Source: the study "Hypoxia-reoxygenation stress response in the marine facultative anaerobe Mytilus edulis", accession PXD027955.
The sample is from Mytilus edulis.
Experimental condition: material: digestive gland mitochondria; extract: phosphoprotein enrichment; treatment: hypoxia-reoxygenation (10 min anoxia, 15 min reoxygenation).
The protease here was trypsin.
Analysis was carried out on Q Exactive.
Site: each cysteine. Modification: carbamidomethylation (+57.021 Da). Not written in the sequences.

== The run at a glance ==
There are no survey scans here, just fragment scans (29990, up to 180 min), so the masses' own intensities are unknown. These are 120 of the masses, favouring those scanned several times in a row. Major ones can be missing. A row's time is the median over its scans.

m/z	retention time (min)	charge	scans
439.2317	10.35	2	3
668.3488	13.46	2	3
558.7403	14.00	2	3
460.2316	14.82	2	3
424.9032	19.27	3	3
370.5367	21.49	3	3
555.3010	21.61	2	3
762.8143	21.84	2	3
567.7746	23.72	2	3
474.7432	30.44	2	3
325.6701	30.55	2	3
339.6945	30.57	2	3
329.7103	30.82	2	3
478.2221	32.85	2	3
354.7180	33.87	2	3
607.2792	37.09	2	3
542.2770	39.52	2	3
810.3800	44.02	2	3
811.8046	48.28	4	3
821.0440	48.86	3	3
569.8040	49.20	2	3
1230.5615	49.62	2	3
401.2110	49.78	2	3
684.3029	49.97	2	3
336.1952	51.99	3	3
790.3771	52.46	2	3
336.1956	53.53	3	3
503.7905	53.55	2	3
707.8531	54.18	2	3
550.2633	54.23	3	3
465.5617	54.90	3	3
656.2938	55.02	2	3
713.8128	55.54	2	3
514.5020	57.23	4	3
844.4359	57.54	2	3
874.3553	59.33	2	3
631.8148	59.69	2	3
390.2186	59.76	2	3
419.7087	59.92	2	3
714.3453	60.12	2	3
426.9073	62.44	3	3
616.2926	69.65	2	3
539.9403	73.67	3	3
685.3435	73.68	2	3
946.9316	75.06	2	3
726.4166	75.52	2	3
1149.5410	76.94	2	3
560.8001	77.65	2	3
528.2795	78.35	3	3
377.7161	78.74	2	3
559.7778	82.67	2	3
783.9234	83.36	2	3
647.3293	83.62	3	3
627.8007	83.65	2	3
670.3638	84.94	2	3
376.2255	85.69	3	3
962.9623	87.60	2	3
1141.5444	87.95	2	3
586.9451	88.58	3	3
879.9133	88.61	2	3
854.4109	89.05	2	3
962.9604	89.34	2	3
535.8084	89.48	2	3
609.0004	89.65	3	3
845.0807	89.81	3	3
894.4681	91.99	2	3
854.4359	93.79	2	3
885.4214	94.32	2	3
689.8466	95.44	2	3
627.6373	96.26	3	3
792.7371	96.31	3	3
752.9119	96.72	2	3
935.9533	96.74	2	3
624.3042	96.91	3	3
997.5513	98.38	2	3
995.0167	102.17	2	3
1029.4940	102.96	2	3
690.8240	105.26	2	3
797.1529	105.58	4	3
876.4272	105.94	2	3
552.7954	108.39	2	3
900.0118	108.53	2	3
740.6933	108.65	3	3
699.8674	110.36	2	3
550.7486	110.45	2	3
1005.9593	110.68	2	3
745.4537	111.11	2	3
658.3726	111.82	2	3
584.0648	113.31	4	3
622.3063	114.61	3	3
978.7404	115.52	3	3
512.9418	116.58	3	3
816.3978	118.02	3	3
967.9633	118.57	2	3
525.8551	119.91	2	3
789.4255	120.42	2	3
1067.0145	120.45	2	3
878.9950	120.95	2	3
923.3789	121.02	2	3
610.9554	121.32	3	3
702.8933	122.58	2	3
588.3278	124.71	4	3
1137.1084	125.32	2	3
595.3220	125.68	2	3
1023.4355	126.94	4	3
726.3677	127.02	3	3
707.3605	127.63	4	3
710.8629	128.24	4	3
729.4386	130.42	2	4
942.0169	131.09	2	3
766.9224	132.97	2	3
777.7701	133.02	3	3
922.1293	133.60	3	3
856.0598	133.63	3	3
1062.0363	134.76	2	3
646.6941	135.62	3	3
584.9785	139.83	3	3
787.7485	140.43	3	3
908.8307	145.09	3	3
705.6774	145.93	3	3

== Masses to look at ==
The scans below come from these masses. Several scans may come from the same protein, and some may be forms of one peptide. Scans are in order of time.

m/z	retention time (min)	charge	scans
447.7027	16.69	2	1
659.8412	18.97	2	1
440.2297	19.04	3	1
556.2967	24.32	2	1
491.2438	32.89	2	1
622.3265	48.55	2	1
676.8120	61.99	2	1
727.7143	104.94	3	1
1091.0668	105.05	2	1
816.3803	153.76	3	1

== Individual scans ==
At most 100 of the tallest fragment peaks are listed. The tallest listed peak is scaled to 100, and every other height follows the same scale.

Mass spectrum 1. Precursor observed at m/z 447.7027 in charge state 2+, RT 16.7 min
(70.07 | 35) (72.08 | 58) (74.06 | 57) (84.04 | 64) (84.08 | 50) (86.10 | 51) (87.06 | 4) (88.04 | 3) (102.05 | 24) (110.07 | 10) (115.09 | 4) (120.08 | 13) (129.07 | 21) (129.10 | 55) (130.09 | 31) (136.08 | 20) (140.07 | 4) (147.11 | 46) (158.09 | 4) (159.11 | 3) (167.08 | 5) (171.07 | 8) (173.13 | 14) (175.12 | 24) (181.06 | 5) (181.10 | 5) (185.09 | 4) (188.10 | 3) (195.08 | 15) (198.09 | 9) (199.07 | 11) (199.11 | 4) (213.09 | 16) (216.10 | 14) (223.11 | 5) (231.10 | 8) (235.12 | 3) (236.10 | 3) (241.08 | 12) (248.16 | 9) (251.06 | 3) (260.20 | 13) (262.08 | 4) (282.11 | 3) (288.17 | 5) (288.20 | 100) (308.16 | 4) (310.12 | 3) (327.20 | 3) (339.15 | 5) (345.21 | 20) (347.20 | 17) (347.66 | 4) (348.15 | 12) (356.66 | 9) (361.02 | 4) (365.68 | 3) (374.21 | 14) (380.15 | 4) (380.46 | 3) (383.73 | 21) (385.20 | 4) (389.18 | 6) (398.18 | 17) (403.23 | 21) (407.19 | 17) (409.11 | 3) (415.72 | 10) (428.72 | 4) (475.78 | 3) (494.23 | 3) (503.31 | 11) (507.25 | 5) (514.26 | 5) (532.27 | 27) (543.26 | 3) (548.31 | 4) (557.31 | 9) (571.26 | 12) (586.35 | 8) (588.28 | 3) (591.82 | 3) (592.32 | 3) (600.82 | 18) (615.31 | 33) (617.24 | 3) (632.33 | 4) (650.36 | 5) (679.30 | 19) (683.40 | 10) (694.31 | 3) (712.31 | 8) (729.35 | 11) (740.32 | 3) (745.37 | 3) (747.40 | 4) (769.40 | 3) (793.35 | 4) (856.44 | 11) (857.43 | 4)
Match: TNM[Oxidation]EDLR
Match probability: 0.99
Not ruled out: none in contention
From: Septin (MEDL_22122, A0A8S3RF37)
Interpreted peaks:
74.06  a1
84.04  imm(E-H2O)
86.10  imm(L/I)
87.06  imm(N)
88.04  imm(D)
102.05  imm(E)
158.09  y1-NH3
175.12  y1
188.10  a2
198.09  b2-H2O
199.07  b2-NH3
216.10  b2
288.20  y2
403.23  y3
514.26  y4-H2O
532.27  y4
615.31  y5-CH4SO
679.30  y5
729.35  y6-CH4SO
793.35  y6

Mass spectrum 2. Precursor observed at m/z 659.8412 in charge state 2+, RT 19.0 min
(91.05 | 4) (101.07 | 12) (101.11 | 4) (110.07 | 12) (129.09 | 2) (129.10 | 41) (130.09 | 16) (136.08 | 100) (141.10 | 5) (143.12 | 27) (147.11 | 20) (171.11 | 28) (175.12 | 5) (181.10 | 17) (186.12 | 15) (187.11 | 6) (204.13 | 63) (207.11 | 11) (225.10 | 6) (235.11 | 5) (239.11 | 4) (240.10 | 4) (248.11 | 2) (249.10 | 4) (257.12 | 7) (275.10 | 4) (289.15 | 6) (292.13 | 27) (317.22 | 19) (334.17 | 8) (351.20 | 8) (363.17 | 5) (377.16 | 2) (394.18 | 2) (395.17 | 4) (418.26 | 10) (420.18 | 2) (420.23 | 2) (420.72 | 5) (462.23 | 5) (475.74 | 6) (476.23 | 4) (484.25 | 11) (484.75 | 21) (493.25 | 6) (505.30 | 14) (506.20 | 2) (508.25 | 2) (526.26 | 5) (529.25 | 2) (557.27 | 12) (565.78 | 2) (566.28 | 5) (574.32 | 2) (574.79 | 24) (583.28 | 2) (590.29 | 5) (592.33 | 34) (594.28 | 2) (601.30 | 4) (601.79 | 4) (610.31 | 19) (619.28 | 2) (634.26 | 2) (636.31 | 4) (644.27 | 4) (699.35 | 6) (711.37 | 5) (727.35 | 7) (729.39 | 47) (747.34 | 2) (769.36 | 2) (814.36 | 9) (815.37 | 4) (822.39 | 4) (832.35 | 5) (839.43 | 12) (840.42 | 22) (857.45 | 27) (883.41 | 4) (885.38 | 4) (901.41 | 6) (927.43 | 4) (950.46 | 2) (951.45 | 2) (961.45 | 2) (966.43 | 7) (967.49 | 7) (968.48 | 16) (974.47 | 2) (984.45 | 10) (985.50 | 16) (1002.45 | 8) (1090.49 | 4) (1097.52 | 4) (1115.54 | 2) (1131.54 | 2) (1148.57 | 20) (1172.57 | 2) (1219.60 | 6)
Match: VAYQQHSSTLGK
Match probability: 0.99
Not ruled out: none in contention
From: Septin (MEDL_22122, A0A8S3RF37)
Interpreted peaks:
101.07  imm(Q)
101.11  imm(K)
110.07  imm(H)
129.10  y1-H2O
130.09  y1-NH3
136.08  imm(Y)
143.12  a2
147.11  y1
171.11  b2
186.12  y2-H2O
187.11  y2-NH3
204.13  y2
207.11  AY-CO internal
225.10  HS internal
235.11  AY internal
257.12  QQ internal
292.13  YQ internal
317.22  y3
334.17  b3
363.17  AYQ internal
394.18  QQH internal
418.26  y4
420.72  y8-NH3 2+
462.23  b4
484.25  y9-H2O 2+
484.75  y9-NH3 2+
493.25  y9 2+
505.30  y5
565.78  y10-H2O 2+
566.28  y10-NH3 2+
574.32  y6-H2O
574.79  y10 2+
590.29  b5
592.33  y6
601.30  y11-H2O 2+
601.79  y11-NH3 2+
610.31  y11 2+
699.35  a6
727.35  b6
729.39  y7
839.43  y8-H2O
840.42  y8-NH3
857.45  y8
883.41  b8-H2O
901.41  b8
967.49  y9-H2O
968.48  y9-NH3
984.45  b9-H2O
985.50  y9
1097.52  b10-H2O
1115.54  b10
1131.54  y10-NH3
1148.57  y10
1172.57  b11
1219.60  y11

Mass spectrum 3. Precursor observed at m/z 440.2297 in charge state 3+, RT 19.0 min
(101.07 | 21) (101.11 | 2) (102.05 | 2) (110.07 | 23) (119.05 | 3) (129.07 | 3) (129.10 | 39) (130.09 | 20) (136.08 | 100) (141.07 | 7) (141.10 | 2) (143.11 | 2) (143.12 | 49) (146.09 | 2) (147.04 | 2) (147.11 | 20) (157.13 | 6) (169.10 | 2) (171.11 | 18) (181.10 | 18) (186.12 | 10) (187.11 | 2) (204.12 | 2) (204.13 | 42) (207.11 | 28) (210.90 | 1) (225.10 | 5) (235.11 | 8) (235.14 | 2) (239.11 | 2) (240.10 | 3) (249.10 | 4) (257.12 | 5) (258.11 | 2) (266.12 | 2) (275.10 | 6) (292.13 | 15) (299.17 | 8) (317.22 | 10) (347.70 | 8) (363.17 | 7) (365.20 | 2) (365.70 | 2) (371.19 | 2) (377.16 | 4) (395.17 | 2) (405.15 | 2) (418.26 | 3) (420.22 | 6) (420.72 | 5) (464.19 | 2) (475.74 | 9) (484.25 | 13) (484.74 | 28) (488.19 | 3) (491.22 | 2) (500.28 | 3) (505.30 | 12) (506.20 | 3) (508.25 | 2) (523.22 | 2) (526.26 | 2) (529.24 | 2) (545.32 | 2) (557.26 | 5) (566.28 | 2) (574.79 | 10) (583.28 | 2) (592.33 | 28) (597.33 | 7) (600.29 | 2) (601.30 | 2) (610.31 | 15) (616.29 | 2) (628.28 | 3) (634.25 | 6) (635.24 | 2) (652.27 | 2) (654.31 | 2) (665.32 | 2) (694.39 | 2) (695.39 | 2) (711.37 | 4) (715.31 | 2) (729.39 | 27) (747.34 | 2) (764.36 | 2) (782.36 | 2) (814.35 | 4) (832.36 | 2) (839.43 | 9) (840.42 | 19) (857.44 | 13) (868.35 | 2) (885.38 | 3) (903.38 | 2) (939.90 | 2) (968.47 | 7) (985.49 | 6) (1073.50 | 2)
The same neutral mass as scan 2, in a different charge state and at about the same time. Recurring here: scan 2's y3, y4, y5, y6, y7, y8, y10 2+ and y11 2+.
Match: VAYQQHSSTLGK
Match probability: 0.99
Not ruled out: none in contention
From: Septin (MEDL_22122, A0A8S3RF37)
Interpreted peaks:
101.07  imm(Q)
101.11  imm(K)
110.07  imm(H)
129.10  y1-H2O
130.09  y1-NH3
136.08  imm(Y)
143.12  a2
147.11  y1
171.11  b2
186.12  y2-H2O
187.11  y2-NH3
204.13  y2
207.11  AY-CO internal
225.10  HS internal
235.11  AY internal
257.12  QQ internal
266.12  QH internal
292.13  YQ internal
317.22  y3
363.17  AYQ internal
365.20  y7 2+
418.26  y4
420.22  y8-H2O 2+
420.72  y8-NH3 2+
484.25  y9-H2O 2+
484.74  y9-NH3 2+
491.22  AYQQ internal
505.30  y5
566.28  y10-NH3 2+
574.79  y10 2+
592.33  y6
601.30  y11-H2O 2+
610.31  y11 2+
729.39  y7
839.43  y8-H2O
840.42  y8-NH3
857.44  y8
968.47  y9-NH3

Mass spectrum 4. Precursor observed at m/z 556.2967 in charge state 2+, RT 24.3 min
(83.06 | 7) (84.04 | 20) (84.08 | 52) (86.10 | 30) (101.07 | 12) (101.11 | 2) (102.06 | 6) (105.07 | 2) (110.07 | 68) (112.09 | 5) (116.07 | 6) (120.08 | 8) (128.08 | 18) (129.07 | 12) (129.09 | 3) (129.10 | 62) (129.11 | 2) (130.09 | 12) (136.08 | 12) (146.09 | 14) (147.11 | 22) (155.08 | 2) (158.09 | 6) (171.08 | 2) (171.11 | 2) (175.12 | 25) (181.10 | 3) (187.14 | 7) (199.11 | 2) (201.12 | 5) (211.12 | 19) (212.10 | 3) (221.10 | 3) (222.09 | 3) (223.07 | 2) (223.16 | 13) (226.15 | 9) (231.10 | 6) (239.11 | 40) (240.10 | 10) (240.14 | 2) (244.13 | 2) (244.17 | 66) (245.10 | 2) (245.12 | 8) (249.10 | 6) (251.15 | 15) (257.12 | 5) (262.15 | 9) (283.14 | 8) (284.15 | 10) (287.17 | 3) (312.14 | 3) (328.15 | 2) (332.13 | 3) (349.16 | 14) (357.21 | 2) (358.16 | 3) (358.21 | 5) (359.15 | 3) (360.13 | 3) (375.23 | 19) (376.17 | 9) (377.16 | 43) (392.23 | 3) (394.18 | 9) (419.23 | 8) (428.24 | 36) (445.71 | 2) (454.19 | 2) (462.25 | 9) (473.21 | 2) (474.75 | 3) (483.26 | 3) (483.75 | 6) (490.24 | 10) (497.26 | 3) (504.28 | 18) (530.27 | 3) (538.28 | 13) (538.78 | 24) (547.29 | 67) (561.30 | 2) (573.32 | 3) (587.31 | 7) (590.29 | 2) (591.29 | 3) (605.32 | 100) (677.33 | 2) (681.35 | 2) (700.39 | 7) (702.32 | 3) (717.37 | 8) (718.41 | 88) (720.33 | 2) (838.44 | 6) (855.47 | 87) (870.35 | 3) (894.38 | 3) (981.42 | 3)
Match: QQHLTELSR
Match probability: 0.99
Not ruled out: none in contention
From: Septin (MEDL_22122, A0A8S3RF37)
Interpreted peaks:
84.04  imm(E-H2O)
86.10  imm(L/I)
101.07  a1
102.06  imm(E)
110.07  imm(H)
112.09  imm(R-NH3)
129.11  imm(R)
158.09  y1-NH3
175.12  y1
201.12  LS internal
223.16  HL-CO internal
231.10  TE internal
239.11  b2-H2O
240.10  b2-NH3
244.13  y4-NH3 2+
245.12  y2-NH3
251.15  HL internal
257.12  b2
262.15  y2
358.21  y3-NH3
375.23  y3
376.17  b3-H2O
377.16  b3-NH3
394.18  b3
419.23  y7-H2O 2+
428.24  y7 2+
483.26  y8-H2O 2+
483.75  y8-NH3 2+
490.24  b4-NH3
504.28  y4
547.29  prec-H2O 2+
587.31  y5-H2O
591.29  b5-NH3
605.32  y5
700.39  y6-H2O
718.41  y6
720.33  b6-NH3
838.44  y7-NH3
855.47  y7

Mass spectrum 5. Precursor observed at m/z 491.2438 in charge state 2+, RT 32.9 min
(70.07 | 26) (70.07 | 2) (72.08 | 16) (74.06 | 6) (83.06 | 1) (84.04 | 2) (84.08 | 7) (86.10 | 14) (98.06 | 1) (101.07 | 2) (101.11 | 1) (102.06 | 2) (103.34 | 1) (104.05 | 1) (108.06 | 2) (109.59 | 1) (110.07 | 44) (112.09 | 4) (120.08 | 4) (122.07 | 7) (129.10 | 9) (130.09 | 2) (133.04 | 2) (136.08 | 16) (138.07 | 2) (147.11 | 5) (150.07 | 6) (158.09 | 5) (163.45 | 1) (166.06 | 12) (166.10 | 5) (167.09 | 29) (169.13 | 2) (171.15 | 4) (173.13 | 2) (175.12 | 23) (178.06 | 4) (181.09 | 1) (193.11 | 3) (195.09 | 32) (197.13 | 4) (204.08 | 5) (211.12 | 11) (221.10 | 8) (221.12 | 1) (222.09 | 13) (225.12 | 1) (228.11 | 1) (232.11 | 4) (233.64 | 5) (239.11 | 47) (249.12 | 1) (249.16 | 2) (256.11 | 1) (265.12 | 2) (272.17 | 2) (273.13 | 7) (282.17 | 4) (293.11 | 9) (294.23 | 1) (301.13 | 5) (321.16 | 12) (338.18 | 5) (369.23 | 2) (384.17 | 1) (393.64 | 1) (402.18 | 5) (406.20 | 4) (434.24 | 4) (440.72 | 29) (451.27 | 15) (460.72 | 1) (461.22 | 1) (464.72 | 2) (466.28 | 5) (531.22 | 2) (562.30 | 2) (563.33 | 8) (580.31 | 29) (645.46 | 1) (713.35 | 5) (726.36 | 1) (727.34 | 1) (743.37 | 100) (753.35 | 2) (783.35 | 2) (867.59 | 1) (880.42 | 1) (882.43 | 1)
Match: THYELYR
Match probability: 0.99
Not ruled out: none in contention
From: Septin (MEDL_22122, A0A8S3RF37)
Interpreted peaks:
74.06  a1
84.04  imm(E-H2O)
86.10  imm(L/I)
102.06  imm(E)
110.07  imm(H)
112.09  imm(R-NH3)
136.08  imm(Y)
158.09  y1-NH3
175.12  y1
211.12  a2
221.10  b2-H2O
239.11  b2
265.12  YE-CO internal
273.13  HY-CO internal
293.11  YE internal
301.13  HY internal
321.16  y2-NH3
338.18  y2
384.17  b3-H2O
402.18  b3
406.20  YEL internal
434.24  y3-NH3
440.72  y6 2+
451.27  y3
531.22  b4
562.30  y4-H2O
580.31  y4
743.37  y5
880.42  y6

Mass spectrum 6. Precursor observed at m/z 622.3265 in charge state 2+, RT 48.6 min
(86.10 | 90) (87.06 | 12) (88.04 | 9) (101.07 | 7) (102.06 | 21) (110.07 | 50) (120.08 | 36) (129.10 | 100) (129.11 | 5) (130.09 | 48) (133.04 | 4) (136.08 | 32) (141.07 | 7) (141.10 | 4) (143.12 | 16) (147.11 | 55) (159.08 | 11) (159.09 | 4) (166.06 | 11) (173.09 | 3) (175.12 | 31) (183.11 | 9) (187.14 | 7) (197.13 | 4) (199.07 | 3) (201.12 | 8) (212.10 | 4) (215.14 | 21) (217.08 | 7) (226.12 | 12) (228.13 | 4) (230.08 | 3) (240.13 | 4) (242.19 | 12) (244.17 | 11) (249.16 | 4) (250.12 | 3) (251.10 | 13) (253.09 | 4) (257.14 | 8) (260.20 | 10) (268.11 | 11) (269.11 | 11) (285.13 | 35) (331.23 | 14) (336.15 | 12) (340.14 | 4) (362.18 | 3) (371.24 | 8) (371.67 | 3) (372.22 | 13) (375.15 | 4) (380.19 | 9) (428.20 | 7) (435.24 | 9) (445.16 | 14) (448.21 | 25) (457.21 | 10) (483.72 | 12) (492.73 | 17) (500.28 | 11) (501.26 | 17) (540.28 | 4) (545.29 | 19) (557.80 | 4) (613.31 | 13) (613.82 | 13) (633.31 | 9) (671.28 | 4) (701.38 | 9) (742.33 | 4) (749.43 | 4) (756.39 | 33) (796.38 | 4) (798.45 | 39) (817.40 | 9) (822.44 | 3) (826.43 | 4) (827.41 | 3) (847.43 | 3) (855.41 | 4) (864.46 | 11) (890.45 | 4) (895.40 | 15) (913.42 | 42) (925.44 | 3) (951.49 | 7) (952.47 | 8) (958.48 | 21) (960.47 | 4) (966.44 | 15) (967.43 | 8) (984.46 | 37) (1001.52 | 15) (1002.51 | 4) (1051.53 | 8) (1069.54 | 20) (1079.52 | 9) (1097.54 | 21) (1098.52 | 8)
Match: ELHDRFDALK
Match probability: 0.99
Not ruled out: none in contention
From: Septin (MEDL_22122, A0A8S3RF37)
Interpreted peaks:
86.10  imm(L/I)
88.04  imm(D)
102.06  a1
110.07  imm(H)
120.08  imm(F)
129.10  y1-H2O
129.11  imm(R)
130.09  y1-NH3
147.11  y1
215.14  a2
242.19  y2-H2O
253.09  HD internal
260.20  y2
331.23  y3
362.18  b3-H2O
380.19  b3
448.21  b7-H2O 2+
457.21  b7 2+
483.72  b8-H2O 2+
492.73  b8 2+
501.26  y8 2+
557.80  y9 2+
633.31  b5-H2O
749.43  y6
847.43  y7-NH3
864.46  y7
895.40  b7-H2O
913.42  b7
966.44  b8-H2O
967.43  b8-NH3
984.46  b8
1001.52  y8
1069.54  a9
1079.52  b9-H2O
1097.54  b9

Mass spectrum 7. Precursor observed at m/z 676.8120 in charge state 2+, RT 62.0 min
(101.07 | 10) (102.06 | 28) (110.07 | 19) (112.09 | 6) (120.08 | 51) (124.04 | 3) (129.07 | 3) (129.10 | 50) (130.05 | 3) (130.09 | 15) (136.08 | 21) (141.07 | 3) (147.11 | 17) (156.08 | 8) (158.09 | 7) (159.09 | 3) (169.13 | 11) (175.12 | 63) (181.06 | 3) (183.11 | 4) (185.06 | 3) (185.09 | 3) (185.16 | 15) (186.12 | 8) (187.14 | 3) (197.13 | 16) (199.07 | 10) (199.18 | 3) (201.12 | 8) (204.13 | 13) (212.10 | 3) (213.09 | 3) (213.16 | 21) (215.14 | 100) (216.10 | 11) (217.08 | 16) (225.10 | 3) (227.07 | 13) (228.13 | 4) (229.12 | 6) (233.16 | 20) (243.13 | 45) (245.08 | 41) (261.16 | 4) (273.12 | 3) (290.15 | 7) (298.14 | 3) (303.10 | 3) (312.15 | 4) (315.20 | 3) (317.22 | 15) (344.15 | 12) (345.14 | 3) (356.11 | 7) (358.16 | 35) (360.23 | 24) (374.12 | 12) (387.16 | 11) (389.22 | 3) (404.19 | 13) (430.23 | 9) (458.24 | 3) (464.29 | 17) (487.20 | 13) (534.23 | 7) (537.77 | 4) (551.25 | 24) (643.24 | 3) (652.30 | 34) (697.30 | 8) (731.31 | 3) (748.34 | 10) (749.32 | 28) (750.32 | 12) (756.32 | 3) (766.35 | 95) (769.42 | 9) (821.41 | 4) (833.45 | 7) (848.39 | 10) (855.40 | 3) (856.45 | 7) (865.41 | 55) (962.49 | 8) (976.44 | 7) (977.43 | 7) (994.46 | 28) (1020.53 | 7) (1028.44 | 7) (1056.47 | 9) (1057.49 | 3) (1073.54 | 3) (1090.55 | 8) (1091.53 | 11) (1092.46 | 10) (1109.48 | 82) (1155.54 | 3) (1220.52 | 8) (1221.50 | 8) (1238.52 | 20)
Match: LEDEVNTFNDR selected as M+1
Match probability: 0.99
Not ruled out: none in contention
From: Septin (MEDL_22122, A0A8S3RF37)
Interpreted peaks:
102.06  imm(E)
112.09  imm(R-NH3)
120.08  imm(F)
158.09  y1-NH3
175.12  y1
201.12  EV-CO internal
215.14  a2
216.10  NT internal
217.08  ED-CO internal
227.07  ED-H2O internal
229.12  EV internal
243.13  b2
245.08  ED internal
273.12  y2-NH3
290.15  y2
344.15  DEV internal
356.11  EDE-H2O internal
358.16  b3
374.12  EDE internal
387.16  y3-NH3
404.19  y3
487.20  b4
534.23  y4-NH3
551.25  y4
652.30  y5
748.34  y6-H2O
749.32  y6-NH3
766.35  y6
848.39  y7-NH3
865.41  y7
976.44  y8-H2O
977.43  y8-NH3
994.46  y8
1092.46  y9-NH3
1109.48  y9
1220.52  y10-H2O
1221.50  y10-NH3
1238.52  y10

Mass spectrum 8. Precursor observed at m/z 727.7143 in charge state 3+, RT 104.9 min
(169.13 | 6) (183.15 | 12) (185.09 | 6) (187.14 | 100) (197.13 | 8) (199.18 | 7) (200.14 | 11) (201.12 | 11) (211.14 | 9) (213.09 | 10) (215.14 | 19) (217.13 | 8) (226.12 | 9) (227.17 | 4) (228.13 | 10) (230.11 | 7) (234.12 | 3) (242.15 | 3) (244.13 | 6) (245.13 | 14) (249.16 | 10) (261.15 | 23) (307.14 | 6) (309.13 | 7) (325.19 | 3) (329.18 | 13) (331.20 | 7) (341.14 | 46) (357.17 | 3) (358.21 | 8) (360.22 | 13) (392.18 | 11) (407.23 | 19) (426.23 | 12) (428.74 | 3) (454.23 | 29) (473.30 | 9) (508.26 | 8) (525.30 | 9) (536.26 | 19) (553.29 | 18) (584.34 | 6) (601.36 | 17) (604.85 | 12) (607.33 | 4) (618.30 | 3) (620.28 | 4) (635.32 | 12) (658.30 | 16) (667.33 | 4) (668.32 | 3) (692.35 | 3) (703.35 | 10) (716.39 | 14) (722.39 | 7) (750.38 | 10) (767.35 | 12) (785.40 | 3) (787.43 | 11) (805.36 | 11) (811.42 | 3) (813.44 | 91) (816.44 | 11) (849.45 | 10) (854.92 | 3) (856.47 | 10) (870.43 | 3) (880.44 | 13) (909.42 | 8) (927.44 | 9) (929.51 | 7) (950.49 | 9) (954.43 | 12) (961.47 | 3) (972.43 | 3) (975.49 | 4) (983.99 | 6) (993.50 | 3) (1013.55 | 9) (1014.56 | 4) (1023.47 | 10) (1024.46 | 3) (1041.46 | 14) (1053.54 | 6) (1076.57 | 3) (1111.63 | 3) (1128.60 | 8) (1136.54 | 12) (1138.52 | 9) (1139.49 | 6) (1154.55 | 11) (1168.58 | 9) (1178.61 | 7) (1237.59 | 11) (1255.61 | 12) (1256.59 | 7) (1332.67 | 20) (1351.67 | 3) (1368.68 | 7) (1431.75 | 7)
Match: TLNLNGHVGFDSLPDQLVNK
Match probability: 0.99
Not ruled out: none in contention
From: Septin (MEDL_22122, A0A8S3RF37)
Interpreted peaks:
183.15  LP-CO internal
185.09  PD-CO internal
187.14  a2
197.13  b2-H2O
200.14  LN-CO internal
201.12  SL internal
211.14  LP internal
213.09  PD internal
215.14  b2
228.13  LN internal
242.15  QL internal
244.13  y2-NH3
261.15  y2
309.13  NGH internal
329.18  b3
341.14  PDQ internal
357.17  DQL internal
360.22  y3
407.23  y7 2+
454.23  LPDQ internal
473.30  y4
553.29  PDQLV internal
584.34  y5-NH3
601.36  y5
667.33  PDQLVN internal
716.39  y6
750.38  b7
813.44  y7
849.45  b8
854.92  b16 2+
870.43  y16 2+
975.49  y18-NH3 2+
983.99  y18 2+
1013.55  y9
1053.54  b10
1128.60  y10
1168.58  b11
1237.59  b12-H2O
1255.61  b12
1332.67  y12
1351.67  b13-NH3
1368.68  b13
1431.75  y13

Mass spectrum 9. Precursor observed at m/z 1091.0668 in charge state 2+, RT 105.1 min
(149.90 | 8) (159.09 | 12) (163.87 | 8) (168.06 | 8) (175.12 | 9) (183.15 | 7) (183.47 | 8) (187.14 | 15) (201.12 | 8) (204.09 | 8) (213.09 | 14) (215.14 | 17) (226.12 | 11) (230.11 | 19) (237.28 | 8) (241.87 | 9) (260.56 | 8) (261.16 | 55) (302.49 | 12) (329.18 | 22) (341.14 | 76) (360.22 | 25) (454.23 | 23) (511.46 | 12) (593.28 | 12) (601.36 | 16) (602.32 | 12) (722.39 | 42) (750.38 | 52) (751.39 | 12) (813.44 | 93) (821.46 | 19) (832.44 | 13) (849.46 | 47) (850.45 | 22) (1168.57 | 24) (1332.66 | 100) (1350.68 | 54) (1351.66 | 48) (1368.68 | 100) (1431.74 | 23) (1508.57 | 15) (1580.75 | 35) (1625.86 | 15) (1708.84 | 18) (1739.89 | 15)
Same neutral mass as scan 8, at another charge and at about the same time. The peaks in common include that scan's b11, b13, y2, y3, y5, y7, y12 and y13.
Match: TLNLNGHVGFDSLPDQLVNK
Match probability: 0.99
Not ruled out: none in contention
From: Septin (MEDL_22122, A0A8S3RF37)
Interpreted peaks:
187.14  a2
201.12  SL internal
213.09  PD internal
215.14  b2
261.16  y2
329.18  b3
341.14  PDQ internal
360.22  y3
454.23  LPDQ internal
601.36  y5
722.39  a7
750.38  b7
813.44  y7
821.46  a8
832.44  b8-NH3
849.46  b8
1168.57  b11
1332.66  y12
1350.68  b13-H2O
1351.66  b13-NH3
1368.68  b13
1431.74  y13
1580.75  b15
1708.84  b16
1739.89  y16

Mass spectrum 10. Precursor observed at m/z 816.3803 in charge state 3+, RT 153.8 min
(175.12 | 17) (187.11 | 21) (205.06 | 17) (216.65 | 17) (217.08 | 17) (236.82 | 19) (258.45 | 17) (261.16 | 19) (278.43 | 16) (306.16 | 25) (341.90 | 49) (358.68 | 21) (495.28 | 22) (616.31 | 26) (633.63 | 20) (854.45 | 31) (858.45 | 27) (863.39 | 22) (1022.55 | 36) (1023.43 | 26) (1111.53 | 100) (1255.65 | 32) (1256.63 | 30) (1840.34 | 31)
Match: unassigned

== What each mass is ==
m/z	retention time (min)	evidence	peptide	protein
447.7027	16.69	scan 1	TNM[Oxidation]EDLR	Septin (A0A8S3RF37)
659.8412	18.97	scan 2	VAYQQHSSTLGK	Septin (A0A8S3RF37)
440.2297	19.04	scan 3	VAYQQHSSTLGK	Septin (A0A8S3RF37)
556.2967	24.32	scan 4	QQHLTELSR	Septin (A0A8S3RF37)
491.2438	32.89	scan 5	THYELYR	Septin (A0A8S3RF37)
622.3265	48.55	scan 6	ELHDRFDALK	Septin (A0A8S3RF37)
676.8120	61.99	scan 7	LEDEVNTFNDR selected as M+1	Septin (A0A8S3RF37)
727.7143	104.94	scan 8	TLNLNGHVGFDSLPDQLVNK	Septin (A0A8S3RF37)
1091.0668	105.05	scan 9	TLNLNGHVGFDSLPDQLVNK	Septin (A0A8S3RF37)
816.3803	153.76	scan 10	unassigned	-

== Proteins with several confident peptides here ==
- Scans 1, 2, 3, 4, 5, 6, 7, 8 and 9: 7 peptides of Septin (MEDL_22122, A0A8S3RF37). These scans cover residues 50-69, 280-286, 292-298, 324-332, 358-367, 384-394 and 396-407 of its 411 residues.